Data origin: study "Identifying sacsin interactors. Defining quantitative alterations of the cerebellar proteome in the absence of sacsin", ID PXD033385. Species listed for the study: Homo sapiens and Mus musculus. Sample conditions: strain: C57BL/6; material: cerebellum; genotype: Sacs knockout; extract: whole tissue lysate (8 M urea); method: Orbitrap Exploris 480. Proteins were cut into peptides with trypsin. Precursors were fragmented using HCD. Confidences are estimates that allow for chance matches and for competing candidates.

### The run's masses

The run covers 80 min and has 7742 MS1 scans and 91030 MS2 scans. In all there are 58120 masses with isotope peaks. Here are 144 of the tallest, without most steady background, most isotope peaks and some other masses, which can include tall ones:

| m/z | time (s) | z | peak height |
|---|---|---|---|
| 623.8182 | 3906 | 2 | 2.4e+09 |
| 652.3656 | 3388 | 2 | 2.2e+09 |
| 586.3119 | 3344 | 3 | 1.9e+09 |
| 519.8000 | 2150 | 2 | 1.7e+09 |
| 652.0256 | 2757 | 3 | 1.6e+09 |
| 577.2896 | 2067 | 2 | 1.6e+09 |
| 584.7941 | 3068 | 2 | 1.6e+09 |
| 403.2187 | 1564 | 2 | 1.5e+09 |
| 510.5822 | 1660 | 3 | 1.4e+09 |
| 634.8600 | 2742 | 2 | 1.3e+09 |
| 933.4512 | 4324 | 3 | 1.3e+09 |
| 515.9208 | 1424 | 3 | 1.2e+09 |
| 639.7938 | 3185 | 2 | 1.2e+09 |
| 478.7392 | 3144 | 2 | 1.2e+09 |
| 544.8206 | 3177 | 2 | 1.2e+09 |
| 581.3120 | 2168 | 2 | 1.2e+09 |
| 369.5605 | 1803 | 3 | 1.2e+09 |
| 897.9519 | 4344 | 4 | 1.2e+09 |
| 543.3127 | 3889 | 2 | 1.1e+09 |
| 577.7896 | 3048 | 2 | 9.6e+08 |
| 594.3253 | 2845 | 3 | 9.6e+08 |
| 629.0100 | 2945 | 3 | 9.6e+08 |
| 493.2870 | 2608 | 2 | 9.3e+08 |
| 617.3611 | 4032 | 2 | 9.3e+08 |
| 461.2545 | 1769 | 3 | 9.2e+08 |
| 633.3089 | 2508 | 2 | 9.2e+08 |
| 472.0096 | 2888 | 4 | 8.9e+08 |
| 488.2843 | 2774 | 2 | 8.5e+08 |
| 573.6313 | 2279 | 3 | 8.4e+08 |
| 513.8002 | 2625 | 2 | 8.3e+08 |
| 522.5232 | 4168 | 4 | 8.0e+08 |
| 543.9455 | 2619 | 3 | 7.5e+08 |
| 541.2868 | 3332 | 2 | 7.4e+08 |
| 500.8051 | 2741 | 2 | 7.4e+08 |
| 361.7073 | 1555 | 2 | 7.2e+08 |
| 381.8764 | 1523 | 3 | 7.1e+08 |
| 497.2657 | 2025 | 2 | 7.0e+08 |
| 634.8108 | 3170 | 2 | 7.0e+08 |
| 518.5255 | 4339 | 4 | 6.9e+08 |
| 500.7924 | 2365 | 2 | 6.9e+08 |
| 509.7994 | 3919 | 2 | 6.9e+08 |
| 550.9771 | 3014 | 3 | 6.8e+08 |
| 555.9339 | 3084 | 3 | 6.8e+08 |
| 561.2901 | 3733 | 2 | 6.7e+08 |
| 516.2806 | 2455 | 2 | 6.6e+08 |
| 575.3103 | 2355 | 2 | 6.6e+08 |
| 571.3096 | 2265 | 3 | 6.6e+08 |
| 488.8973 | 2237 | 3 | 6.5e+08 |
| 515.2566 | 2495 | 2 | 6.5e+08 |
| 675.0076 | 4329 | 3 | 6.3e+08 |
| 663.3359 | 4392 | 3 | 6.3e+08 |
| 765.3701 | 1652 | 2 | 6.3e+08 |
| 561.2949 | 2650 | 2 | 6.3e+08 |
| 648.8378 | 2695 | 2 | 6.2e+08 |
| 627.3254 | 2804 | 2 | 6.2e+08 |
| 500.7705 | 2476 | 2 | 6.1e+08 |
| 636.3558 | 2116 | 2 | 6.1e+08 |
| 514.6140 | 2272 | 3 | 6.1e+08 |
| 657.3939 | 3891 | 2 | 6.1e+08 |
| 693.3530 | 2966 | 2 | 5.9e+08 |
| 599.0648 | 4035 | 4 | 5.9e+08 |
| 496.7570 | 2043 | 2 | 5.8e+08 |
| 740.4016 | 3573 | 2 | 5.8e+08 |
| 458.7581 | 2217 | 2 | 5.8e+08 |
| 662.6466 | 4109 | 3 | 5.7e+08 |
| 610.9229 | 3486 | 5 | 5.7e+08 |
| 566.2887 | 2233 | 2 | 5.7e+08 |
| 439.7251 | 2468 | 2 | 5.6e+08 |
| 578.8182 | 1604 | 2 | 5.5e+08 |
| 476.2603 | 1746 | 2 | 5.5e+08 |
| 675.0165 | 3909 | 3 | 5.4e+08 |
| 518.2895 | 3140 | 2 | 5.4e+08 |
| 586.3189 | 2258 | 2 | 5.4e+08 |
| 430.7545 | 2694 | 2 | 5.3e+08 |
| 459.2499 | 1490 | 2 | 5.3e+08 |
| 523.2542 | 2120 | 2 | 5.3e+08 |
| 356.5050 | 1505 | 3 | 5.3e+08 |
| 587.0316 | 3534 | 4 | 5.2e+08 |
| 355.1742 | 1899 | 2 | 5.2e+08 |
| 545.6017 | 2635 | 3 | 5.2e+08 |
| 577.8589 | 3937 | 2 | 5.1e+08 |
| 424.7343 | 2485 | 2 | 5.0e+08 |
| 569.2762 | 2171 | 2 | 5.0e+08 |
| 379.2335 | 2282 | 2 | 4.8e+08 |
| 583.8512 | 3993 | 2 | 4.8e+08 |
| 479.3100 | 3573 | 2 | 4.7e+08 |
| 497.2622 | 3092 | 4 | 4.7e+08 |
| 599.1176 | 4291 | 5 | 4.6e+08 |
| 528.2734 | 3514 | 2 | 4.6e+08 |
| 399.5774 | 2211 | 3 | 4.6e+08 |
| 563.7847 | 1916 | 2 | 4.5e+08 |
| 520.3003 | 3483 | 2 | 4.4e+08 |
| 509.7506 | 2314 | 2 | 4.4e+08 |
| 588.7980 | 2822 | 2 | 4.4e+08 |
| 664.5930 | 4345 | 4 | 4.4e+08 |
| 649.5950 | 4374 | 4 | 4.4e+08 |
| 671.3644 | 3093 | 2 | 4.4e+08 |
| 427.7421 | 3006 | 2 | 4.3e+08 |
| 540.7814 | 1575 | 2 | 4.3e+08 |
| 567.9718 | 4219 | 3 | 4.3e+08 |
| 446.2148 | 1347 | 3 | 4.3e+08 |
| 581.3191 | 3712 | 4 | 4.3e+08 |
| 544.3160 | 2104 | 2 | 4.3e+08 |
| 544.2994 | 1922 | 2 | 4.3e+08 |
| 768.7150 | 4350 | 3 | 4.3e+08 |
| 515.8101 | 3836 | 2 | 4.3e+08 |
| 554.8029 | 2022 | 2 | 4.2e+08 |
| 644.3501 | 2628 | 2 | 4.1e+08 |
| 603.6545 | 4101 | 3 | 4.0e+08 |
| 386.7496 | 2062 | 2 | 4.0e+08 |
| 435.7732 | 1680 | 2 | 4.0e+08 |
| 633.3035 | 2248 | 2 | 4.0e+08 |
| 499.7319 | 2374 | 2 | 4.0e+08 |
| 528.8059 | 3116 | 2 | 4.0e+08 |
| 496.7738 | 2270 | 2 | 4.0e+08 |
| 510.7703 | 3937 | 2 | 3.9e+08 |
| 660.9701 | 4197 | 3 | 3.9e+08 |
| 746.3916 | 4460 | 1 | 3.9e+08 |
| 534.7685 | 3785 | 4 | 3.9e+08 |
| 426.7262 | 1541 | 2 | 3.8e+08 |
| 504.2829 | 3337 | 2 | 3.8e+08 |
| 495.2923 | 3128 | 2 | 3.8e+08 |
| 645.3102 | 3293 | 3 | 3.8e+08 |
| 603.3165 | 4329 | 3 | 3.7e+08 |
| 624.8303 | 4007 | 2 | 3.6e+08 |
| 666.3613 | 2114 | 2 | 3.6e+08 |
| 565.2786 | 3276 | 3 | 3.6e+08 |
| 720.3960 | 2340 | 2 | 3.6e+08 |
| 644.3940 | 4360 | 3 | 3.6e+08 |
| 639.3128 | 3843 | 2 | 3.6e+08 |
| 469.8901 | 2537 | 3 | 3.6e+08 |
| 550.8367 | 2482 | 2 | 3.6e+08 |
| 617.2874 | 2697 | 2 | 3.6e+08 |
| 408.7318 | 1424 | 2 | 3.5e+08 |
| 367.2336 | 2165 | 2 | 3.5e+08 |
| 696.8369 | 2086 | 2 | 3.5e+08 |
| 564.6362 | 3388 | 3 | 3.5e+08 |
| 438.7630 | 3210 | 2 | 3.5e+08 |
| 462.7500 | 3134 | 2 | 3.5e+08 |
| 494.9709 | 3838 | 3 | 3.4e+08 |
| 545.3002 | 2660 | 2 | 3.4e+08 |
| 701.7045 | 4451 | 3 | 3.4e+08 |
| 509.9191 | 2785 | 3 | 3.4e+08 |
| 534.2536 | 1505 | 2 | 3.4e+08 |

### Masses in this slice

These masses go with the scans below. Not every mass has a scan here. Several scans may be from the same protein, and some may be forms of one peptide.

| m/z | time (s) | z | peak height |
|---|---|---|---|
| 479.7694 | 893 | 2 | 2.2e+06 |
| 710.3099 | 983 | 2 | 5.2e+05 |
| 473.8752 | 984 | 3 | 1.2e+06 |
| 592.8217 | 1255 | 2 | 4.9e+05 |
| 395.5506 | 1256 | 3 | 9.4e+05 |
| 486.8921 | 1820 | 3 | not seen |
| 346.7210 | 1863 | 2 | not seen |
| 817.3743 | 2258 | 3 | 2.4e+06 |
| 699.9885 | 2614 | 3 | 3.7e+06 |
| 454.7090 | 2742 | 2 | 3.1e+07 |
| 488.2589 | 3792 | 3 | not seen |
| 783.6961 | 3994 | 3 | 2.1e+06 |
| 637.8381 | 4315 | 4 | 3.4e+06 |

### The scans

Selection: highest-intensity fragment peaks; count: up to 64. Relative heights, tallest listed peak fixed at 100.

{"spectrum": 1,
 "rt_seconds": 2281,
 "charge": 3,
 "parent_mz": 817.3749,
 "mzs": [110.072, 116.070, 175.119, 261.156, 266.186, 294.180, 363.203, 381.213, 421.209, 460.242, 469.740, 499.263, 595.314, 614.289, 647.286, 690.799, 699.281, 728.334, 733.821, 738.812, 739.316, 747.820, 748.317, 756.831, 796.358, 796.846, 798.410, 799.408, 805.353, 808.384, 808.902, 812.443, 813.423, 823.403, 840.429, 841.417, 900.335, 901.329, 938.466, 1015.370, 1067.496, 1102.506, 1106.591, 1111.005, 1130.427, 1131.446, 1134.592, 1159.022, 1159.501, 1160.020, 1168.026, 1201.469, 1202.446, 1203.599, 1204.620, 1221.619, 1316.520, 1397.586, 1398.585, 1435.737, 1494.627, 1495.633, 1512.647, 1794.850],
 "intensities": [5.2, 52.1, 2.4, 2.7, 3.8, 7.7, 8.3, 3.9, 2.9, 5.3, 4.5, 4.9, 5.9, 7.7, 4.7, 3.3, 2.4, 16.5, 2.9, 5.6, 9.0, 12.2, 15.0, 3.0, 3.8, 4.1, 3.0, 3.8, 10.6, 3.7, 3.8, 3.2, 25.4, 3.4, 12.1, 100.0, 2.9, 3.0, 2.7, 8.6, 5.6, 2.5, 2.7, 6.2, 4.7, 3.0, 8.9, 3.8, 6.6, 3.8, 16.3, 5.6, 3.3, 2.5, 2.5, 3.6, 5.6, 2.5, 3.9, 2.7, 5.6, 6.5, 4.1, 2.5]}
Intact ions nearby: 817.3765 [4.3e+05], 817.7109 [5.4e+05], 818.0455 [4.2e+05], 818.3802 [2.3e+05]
Possible identities:
* RLNDN(+0.98)GGLPPVSVDTEESHDSNP, probability 0.98
Source protein: Neuronal-specific septin-3 (Septin3, Q9Z1S5)
Peak assignments: 116.070 -> y1+; 1130.427 -> y10+; 1316.520 -> y12+; 1512.647 -> y14+; 756.831 -> y14++; 805.353 -> y15++; 499.263 -> b4+; 614.289 -> b5+; 728.334 -> b7+; 841.417 -> b8+; 421.209 -> b8++; 938.466 -> b9+; 469.740 -> b9++; 1134.592 -> b11+; 1221.619 -> b12+; 1794.850 -> b17+; 1067.496 -> b20++; 1111.005 -> b21++; 1168.026 -> b22++; 1397.586 -> y13-H2O+; 1494.627 -> y14-H2O+; 1495.633 -> y14-NH3+; 747.820 -> y14-H2O++; 748.317 -> y14-NH3++; 796.358 -> y15-H2O++; 796.846 -> y15-NH3++; 823.403 -> b8-H2O+; 1203.599 -> b12-H2O+; 1159.022 -> b22-H2O++; 1159.501 -> b22-NH3++; 813.423 -> a8+; 1106.591 -> a11+; 294.180 -> int(PPV); 381.213 -> int(PPVS); 110.072 -> immonium H; 1398.585 -> y13-H2O+ isotope

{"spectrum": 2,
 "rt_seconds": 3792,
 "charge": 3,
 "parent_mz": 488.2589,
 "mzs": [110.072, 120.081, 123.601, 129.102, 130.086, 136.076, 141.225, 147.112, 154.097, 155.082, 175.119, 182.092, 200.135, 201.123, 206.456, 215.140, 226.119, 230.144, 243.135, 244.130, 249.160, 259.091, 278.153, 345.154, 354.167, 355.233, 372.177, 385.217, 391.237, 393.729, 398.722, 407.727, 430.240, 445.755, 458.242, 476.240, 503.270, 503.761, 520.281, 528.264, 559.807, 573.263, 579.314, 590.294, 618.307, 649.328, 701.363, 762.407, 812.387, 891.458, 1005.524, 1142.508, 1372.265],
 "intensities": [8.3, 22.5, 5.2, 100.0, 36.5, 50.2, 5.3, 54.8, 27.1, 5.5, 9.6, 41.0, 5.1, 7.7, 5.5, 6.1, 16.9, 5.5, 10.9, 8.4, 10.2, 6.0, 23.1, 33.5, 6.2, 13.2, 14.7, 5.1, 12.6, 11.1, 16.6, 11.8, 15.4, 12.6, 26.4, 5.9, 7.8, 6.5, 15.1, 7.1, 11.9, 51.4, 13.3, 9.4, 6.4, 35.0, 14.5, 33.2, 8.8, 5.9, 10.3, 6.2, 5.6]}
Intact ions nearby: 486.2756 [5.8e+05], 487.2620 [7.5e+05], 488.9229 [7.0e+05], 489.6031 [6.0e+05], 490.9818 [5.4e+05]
Possible identities: unassigned

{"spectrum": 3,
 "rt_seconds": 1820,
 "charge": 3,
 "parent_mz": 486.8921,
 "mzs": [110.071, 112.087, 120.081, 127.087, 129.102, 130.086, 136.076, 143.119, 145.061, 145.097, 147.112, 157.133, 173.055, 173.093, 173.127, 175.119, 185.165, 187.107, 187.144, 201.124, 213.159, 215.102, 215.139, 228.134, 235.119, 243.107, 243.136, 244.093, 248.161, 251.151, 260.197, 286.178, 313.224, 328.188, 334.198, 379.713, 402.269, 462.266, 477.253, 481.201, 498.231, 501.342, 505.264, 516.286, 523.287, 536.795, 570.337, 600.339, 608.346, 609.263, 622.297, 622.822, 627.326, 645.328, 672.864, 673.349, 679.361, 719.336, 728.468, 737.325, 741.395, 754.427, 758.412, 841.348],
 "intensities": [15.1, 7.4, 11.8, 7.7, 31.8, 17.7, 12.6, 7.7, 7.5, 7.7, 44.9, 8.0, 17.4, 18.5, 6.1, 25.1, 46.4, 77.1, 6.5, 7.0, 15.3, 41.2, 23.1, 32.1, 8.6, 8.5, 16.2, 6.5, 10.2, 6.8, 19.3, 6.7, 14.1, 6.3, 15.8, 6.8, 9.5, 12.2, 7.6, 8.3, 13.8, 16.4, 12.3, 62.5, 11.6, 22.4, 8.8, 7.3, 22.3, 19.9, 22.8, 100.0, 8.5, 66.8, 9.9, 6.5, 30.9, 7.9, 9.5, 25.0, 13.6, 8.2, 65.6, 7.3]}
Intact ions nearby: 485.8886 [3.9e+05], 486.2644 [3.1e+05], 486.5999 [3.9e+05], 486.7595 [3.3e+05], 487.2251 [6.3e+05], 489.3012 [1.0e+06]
Possible identities:
* HLDDQLDC(+57.02)SSLR, probability 0.90
Source protein: Trafficking protein particle complex subunit 10 (Trappc10, Q3TLI0)
Peak assignments: 175.119 -> y1+; 462.266 -> y4+; 622.297 -> y5+; 737.325 -> y6+; 251.151 -> b2+; 481.201 -> b4+; 609.263 -> b5+; 110.071 -> immonium H; 112.087 -> immonium R-NH3

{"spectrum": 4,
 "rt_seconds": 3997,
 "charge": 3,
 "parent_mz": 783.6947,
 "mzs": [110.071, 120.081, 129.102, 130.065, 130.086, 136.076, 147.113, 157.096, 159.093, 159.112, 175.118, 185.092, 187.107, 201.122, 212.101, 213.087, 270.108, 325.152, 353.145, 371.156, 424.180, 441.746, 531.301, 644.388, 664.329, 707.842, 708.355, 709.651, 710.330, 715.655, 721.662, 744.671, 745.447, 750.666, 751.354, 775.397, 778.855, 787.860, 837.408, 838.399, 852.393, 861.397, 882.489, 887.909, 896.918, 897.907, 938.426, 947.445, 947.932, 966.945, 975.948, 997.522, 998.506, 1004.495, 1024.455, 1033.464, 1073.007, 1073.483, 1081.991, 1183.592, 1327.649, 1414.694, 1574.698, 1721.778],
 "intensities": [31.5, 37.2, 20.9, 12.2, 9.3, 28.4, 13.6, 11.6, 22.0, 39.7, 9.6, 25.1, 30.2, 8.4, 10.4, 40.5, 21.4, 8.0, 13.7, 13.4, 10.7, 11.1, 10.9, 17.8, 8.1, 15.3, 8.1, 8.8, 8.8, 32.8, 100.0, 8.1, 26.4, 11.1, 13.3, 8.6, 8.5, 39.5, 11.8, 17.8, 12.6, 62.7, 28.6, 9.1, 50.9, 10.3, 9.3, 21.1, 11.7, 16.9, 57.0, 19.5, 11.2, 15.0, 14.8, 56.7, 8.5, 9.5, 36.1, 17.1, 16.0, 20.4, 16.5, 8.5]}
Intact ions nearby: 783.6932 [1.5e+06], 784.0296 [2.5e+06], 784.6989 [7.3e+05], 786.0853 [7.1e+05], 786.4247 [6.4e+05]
Possible identities:
* VSPDGTAFC(+57.02)SGSWDHTLRVWA, probability 0.99
Source protein: Guanine nucleotide-binding protein subunit beta-5 (Gnb5, P62881)
Peak assignments: 531.301 -> y4+; 644.388 -> y5+; 745.447 -> y6+; 882.489 -> y7+; 441.746 -> y7++; 997.522 -> y8+; 1183.592 -> y9+; 1327.649 -> y11+; 664.329 -> y11++; 1414.694 -> y12+; 707.842 -> y12++; 1574.698 -> y13+; 787.860 -> y13++; 1721.778 -> y14+; 861.397 -> y14++; 896.918 -> y15++; 947.445 -> y16++; 975.948 -> y17++; 1033.464 -> y18++; 1081.991 -> y19++; 721.662 -> y19+++; 750.666 -> y20+++; 187.107 -> b2+; 778.855 -> y13-H2O++; 852.393 -> y14-H2O++; 887.909 -> y15-H2O++; 938.426 -> y16-H2O++; 966.945 -> y17-H2O++; 1024.455 -> y18-H2O++; 1073.483 -> y19-NH3++; 159.112 -> a2+; 157.096 -> int(SP-CO); 185.092 -> int(SP); 213.087 -> int(PD); 270.108 -> int(PDG); 371.156 -> int(PDGT); 110.071 -> immonium H; 120.081 -> immonium F; 159.093 -> immonium W

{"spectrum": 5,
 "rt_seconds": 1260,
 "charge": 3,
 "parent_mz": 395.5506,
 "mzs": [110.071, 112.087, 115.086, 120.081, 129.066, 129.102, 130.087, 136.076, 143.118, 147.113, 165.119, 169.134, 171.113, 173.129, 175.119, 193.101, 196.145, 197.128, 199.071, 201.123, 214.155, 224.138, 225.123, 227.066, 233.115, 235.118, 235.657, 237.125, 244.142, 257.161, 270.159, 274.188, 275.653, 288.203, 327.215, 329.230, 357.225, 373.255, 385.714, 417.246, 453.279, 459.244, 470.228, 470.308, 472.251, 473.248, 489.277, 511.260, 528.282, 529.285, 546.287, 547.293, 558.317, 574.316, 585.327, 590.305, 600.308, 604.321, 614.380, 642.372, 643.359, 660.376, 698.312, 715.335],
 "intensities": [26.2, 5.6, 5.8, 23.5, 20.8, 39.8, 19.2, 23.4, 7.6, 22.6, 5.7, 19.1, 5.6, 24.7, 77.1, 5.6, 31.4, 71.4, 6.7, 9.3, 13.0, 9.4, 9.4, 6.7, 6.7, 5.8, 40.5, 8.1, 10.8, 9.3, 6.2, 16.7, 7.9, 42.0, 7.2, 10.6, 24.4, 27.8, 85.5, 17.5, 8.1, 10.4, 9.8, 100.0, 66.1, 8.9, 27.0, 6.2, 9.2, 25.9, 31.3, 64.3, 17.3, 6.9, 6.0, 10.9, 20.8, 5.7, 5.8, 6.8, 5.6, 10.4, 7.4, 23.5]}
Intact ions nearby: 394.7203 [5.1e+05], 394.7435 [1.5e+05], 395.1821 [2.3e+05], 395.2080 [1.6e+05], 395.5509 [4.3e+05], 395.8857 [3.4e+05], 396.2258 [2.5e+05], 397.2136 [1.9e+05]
Possible identities:
* RSLDQDPVVR, probability 0.99
Source protein: Heat shock protein 105 kDa (Hsph1, Q61699)
Peak assignments: 175.119 -> y1+; 274.188 -> y2+; 373.255 -> y3+; 470.308 -> y4+; 235.657 -> y4++; 244.142 -> b2+; 357.225 -> b3+; 472.251 -> b4+; 600.308 -> b5+; 715.335 -> b6+; 257.161 -> y2-NH3+; 453.279 -> y4-NH3+; 698.312 -> b6-NH3+; 329.230 -> a3+; 112.087 -> immonium R-NH3

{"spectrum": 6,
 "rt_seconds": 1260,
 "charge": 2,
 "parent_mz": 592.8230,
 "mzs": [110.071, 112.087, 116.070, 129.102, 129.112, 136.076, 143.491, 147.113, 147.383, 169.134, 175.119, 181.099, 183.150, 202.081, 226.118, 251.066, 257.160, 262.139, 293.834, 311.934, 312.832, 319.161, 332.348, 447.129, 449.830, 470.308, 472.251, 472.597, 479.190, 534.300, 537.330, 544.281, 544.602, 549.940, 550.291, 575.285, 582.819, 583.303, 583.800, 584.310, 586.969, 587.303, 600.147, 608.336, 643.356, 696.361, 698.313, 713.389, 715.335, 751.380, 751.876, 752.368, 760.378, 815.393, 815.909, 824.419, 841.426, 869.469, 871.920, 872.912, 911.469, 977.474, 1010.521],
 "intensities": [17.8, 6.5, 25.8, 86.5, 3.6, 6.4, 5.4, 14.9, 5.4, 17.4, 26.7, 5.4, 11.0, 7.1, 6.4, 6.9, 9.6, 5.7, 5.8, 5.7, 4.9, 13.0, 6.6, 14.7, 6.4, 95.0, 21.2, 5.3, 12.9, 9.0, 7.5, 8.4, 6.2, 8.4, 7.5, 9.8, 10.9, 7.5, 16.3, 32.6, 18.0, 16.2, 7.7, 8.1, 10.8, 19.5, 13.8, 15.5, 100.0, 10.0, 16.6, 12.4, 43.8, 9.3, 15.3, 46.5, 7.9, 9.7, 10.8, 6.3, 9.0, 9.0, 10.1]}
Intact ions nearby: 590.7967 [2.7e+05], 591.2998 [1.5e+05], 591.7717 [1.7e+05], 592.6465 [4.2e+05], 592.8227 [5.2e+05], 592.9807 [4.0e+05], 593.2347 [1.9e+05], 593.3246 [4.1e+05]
Same neutral mass as scan 5, at another charge and at about the same time. The peaks in common include scan 5's b4+, b6+, y1+ and y4+.
Possible identities:
* RSLDQDPVVR, probability 0.90
Source protein: Heat shock protein 105 kDa (Hsph1, Q61699)
Peak assignments: 175.119 -> y1+; 470.308 -> y4+; 713.389 -> y6+; 472.251 -> b4+; 715.335 -> b6+; 911.469 -> b8+; 1010.521 -> b9+; 257.160 -> y2-NH3+; 696.361 -> y6-NH3+; 698.313 -> b6-NH3+; 129.112 -> a1+; 584.310 -> prec-NH3++; 112.087 -> immonium R-NH3

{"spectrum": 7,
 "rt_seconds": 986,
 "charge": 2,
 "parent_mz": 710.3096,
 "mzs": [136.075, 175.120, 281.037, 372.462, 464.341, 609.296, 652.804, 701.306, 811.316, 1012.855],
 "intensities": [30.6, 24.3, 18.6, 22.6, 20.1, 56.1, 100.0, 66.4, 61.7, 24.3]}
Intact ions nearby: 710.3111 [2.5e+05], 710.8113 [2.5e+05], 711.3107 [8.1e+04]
Possible identities:
* DSYSSRDYPSSR, probability 0.90
Source protein: RNA binding motif protein, X-linked-like-1 (Rbmxl1, Q91VM5) (or a close relative)
Peak assignments: 175.120 -> y1+; 609.296 -> y5+; 652.804 -> y11++; 811.316 -> b7+; 701.306 -> prec-H2O++; 136.075 -> immonium Y

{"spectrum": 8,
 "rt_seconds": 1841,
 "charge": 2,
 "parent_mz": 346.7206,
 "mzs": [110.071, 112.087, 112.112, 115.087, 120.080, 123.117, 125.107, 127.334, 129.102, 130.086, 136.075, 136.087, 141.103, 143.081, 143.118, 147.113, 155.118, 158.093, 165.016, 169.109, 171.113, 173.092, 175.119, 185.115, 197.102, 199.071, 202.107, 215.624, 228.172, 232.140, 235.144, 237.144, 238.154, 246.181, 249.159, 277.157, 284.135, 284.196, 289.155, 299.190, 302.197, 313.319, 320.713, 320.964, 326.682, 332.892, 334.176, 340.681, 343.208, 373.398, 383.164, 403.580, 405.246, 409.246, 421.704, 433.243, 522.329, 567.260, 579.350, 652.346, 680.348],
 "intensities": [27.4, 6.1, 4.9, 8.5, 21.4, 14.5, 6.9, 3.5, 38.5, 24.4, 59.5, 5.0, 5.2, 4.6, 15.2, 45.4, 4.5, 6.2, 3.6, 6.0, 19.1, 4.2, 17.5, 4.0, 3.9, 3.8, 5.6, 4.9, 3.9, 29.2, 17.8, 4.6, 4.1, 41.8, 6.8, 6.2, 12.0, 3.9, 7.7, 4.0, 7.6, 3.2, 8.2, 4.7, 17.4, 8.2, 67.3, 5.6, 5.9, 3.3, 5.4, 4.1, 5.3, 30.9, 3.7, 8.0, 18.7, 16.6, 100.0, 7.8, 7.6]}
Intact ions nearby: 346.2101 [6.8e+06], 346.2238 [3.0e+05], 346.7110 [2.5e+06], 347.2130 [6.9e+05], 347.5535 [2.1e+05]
Possible identities:
* LGLPPVP, probability 0.75
Source protein: Gamma-tubulin complex component 6 (TUBGCP6, Q96RT7, Homo sapiens), if the peptide is right
Peak assignments: 409.246 -> y4+; 522.329 -> y5+; 579.350 -> y6+; 171.113 -> b2+; 284.196 -> b3+; 143.118 -> a2+

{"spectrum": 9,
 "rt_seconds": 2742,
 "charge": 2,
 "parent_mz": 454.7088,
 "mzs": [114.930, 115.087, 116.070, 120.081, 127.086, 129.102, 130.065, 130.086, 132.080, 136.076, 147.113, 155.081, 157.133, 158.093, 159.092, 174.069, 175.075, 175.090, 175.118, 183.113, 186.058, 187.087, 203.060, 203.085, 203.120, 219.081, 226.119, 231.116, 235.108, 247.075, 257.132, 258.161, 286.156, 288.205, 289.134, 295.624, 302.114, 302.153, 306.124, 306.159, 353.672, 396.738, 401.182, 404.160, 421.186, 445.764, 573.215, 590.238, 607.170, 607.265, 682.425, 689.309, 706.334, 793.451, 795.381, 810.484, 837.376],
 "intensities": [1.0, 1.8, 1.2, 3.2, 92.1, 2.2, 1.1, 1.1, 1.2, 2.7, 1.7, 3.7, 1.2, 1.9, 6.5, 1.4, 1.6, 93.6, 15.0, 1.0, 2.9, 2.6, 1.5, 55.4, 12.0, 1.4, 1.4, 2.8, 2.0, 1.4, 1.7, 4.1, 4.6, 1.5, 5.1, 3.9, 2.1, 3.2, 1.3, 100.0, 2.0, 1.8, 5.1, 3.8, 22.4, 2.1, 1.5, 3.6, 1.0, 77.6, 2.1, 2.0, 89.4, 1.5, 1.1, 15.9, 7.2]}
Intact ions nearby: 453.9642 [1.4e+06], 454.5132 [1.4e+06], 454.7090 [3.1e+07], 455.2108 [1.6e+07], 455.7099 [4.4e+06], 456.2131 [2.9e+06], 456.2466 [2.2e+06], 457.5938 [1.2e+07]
Possible identities:
* AMVWDMR, probability 0.99
Source protein: Guanine nucleotide-binding protein subunit beta-5 (Gnb5, P62881)
Peak assignments: 175.118 -> y1+; 306.159 -> y2+; 421.186 -> y3+; 607.265 -> y4+; 706.334 -> y5+; 353.672 -> y5++; 837.376 -> y6+; 203.085 -> b2+; 302.153 -> b3+; 158.093 -> y1-NH3+; 289.134 -> y2-NH3+; 404.160 -> y3-NH3+; 590.238 -> y4-NH3+; 295.624 -> y4-NH3++; 689.309 -> y5-NH3+; 175.090 -> a2+; 203.120 -> int(MV-CO); 219.081 -> int(DM-CO); 231.116 -> int(MV); 247.075 -> int(DM); 258.161 -> int(VW-CO); 286.156 -> int(VW); 302.114 -> int(WD); 401.182 -> int(VWD); 159.092 -> immonium W

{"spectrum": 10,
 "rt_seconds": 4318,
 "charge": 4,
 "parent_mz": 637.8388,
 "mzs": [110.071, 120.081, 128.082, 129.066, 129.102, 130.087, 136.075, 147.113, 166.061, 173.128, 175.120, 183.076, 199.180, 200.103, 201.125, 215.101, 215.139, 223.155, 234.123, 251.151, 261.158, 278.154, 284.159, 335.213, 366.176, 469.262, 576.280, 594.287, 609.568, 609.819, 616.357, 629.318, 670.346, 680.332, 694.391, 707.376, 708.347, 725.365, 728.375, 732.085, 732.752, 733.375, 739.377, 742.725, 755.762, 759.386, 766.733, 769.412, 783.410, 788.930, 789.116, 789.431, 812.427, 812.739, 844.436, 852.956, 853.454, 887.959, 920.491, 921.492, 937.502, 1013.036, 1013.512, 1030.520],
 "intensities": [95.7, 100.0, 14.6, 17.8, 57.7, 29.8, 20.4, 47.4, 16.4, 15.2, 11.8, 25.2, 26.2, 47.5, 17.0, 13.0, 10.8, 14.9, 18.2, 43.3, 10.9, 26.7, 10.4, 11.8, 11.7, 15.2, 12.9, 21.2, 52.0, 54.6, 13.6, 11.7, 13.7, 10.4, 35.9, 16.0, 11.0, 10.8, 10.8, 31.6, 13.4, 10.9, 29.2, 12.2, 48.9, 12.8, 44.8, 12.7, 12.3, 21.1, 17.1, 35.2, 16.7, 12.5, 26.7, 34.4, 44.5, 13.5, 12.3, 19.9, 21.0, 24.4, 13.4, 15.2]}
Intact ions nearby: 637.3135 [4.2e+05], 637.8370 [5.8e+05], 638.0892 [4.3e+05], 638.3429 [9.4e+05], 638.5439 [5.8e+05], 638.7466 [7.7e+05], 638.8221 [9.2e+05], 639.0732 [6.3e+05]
Possible identities:
* LHDVELHQVAERVEALGQFVMK, probability 0.99
Source protein: Guanine nucleotide-binding protein subunit beta-5 (Gnb5, P62881)
Peak assignments: 147.113 -> y1+; 278.154 -> y2+; 788.930 -> y14++; 852.956 -> y15++; 921.492 -> y16++; 766.733 -> y20+++; 812.427 -> y21+++; 609.568 -> y21++++; 251.151 -> b2+; 366.176 -> b3+; 594.287 -> b5+; 707.376 -> b6+; 844.436 -> b7+; 920.491 -> b16++; 1013.036 -> b18++; 129.102 -> y1-H2O+; 130.087 -> y1-NH3+; 576.280 -> b5-H2O+; 223.155 -> a2+; 110.071 -> immonium H; 120.081 -> immonium F; 609.819 -> y21++++ isotope; 789.431 -> y14++ isotope; 853.454 -> y15++ isotope

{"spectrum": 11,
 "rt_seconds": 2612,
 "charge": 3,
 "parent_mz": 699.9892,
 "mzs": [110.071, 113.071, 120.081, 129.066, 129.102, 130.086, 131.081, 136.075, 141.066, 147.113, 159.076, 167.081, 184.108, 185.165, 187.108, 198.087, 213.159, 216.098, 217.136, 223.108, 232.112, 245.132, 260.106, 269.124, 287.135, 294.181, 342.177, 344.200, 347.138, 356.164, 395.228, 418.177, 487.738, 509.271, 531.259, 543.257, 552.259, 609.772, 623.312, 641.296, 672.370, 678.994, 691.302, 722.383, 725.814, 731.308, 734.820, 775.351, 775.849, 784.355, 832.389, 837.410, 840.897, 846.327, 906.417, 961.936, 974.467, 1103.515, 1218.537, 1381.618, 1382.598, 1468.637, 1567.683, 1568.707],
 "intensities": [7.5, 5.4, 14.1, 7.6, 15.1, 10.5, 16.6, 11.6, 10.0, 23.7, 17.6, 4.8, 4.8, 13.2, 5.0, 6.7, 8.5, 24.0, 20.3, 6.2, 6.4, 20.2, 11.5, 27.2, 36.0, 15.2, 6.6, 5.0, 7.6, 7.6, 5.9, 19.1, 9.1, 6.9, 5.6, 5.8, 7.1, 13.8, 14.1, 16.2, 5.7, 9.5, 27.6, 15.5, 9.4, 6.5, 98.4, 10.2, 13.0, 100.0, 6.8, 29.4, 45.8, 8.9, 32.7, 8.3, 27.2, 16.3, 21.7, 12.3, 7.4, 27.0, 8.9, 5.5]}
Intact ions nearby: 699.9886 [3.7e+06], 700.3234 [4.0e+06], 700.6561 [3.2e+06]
Possible identities:
* ASQMIVSYDEHDVNNTFK, probability 0.99
Source protein: Rap1 GTPase-activating protein 2 (Rap1gap2, Q5SVL6)
Peak assignments: 147.113 -> y1+; 294.181 -> y2+; 395.228 -> y3+; 509.271 -> y4+; 623.312 -> y5+; 722.383 -> y6+; 837.410 -> y7+; 974.467 -> y8+; 487.738 -> y8++; 1103.515 -> y9+; 552.259 -> y9++; 1218.537 -> y10+; 609.772 -> y10++; 691.302 -> y11++; 1468.637 -> y12+; 734.820 -> y12++; 784.355 -> y13++; 840.897 -> y14++; 906.417 -> y15++; 159.076 -> b2+; 287.135 -> b3+; 418.177 -> b4+; 531.259 -> b5+; 129.102 -> y1-H2O+; 130.086 -> y1-NH3+; 543.257 -> y9-H2O++; 725.814 -> y12-H2O++; 775.351 -> y13-H2O++; 775.849 -> y13-NH3++; 832.389 -> y14-NH3++; 961.936 -> y16-NH3++; 141.066 -> b2-H2O+; 269.124 -> b3-H2O+; 131.081 -> a2+; 185.165 -> int(IV-CO); 187.108 -> int(VS); 198.087 -> int(SQ-H2O); 213.159 -> int(IV); 216.098 -> int(SQ); 217.136 -> int(MI-CO); 232.112 -> int(QM-CO); 245.132 -> int(MI); 260.106 -> int(QM); 344.200 -> int(MIV); 347.138 -> int(SQM); 110.071 -> immonium H; 120.081 -> immonium F; 136.075 -> immonium Y

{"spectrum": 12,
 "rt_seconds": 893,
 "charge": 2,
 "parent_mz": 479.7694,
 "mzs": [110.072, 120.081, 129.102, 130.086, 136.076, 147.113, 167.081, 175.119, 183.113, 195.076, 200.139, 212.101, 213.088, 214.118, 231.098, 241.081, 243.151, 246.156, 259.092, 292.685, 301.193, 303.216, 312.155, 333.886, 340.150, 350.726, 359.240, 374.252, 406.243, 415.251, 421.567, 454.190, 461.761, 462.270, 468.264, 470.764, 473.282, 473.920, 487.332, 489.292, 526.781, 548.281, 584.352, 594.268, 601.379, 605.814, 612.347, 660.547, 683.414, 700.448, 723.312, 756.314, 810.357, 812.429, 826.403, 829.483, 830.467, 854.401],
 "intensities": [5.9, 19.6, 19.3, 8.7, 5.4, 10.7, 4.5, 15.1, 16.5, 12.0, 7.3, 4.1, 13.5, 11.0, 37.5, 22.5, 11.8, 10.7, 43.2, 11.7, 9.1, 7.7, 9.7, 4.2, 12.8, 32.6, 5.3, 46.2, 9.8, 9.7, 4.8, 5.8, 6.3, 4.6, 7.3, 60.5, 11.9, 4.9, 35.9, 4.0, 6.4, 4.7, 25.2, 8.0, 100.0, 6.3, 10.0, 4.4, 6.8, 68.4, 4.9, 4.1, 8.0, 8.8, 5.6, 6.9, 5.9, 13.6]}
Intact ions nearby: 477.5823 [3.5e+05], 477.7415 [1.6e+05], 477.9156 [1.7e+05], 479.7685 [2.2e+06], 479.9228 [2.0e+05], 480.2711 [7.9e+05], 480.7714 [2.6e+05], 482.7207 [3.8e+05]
Possible identities:
* EEVNIARK, probability 0.99
Source protein: Neuronal-specific septin-3 (Septin3, Q9Z1S5)
Peak assignments: 147.113 -> y1+; 303.216 -> y2+; 374.252 -> y3+; 487.332 -> y4+; 601.379 -> y5+; 301.193 -> y5++; 700.448 -> y6+; 350.726 -> y6++; 829.483 -> y7+; 415.251 -> y7++; 259.092 -> b2+; 812.429 -> b7+; 129.102 -> y1-H2O+; 130.086 -> y1-NH3+; 584.352 -> y5-NH3+; 292.685 -> y5-NH3++; 683.414 -> y6-NH3+; 406.243 -> y7-H2O++; 241.081 -> b2-H2O+; 340.150 -> b3-H2O+; 454.190 -> b4-H2O+; 231.098 -> a2+; 470.764 -> prec-H2O++; 214.118 -> int(VN)

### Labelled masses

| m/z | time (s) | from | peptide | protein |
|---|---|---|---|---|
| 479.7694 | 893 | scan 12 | EEVNIARK | Septin3 |
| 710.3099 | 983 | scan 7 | DSYSSRDYPSSR | Rbmxl1 (or a close relative) |
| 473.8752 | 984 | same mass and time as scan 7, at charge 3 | DSYSSRDYPSSR | Rbmxl1 (or a close relative) |
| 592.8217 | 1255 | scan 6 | RSLDQDPVVR | Hsph1 |
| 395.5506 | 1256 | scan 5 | RSLDQDPVVR | Hsph1 |
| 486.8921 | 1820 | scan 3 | HLDDQLDC(+57.02)SSLR | Trappc10 |
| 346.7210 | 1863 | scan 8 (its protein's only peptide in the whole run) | LGLPPVP (uncertain) | TUBGCP6, if the peptide is right (rests on one peptide) |
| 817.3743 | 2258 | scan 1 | RLNDN(+0.98)GGLPPVSVDTEESHDSNP | Septin3 |
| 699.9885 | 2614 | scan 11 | ASQMIVSYDEHDVNNTFK | Rap1gap2 |
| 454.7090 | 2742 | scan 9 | AMVWDMR | Gnb5 |
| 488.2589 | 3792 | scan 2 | unassigned | - |
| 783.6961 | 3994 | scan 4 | VSPDGTAFC(+57.02)SGSWDHTLRVWA | Gnb5 |
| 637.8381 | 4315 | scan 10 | LHDVELHQVAERVEALGQFVMK | Gnb5 |

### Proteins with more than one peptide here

- Scans 1 and 12: 2 peptides of Neuronal-specific septin-3 (Septin3, Q9Z1S5). These scans cover residues 156-163 and 328-350 of its 350 residues.
- Scans 4, 9 and 10: 3 peptides of Guanine nucleotide-binding protein subunit beta-5 (Gnb5, P62881). These scans cover residues 75-96, 263-269 and 375-395 of its 395 residues.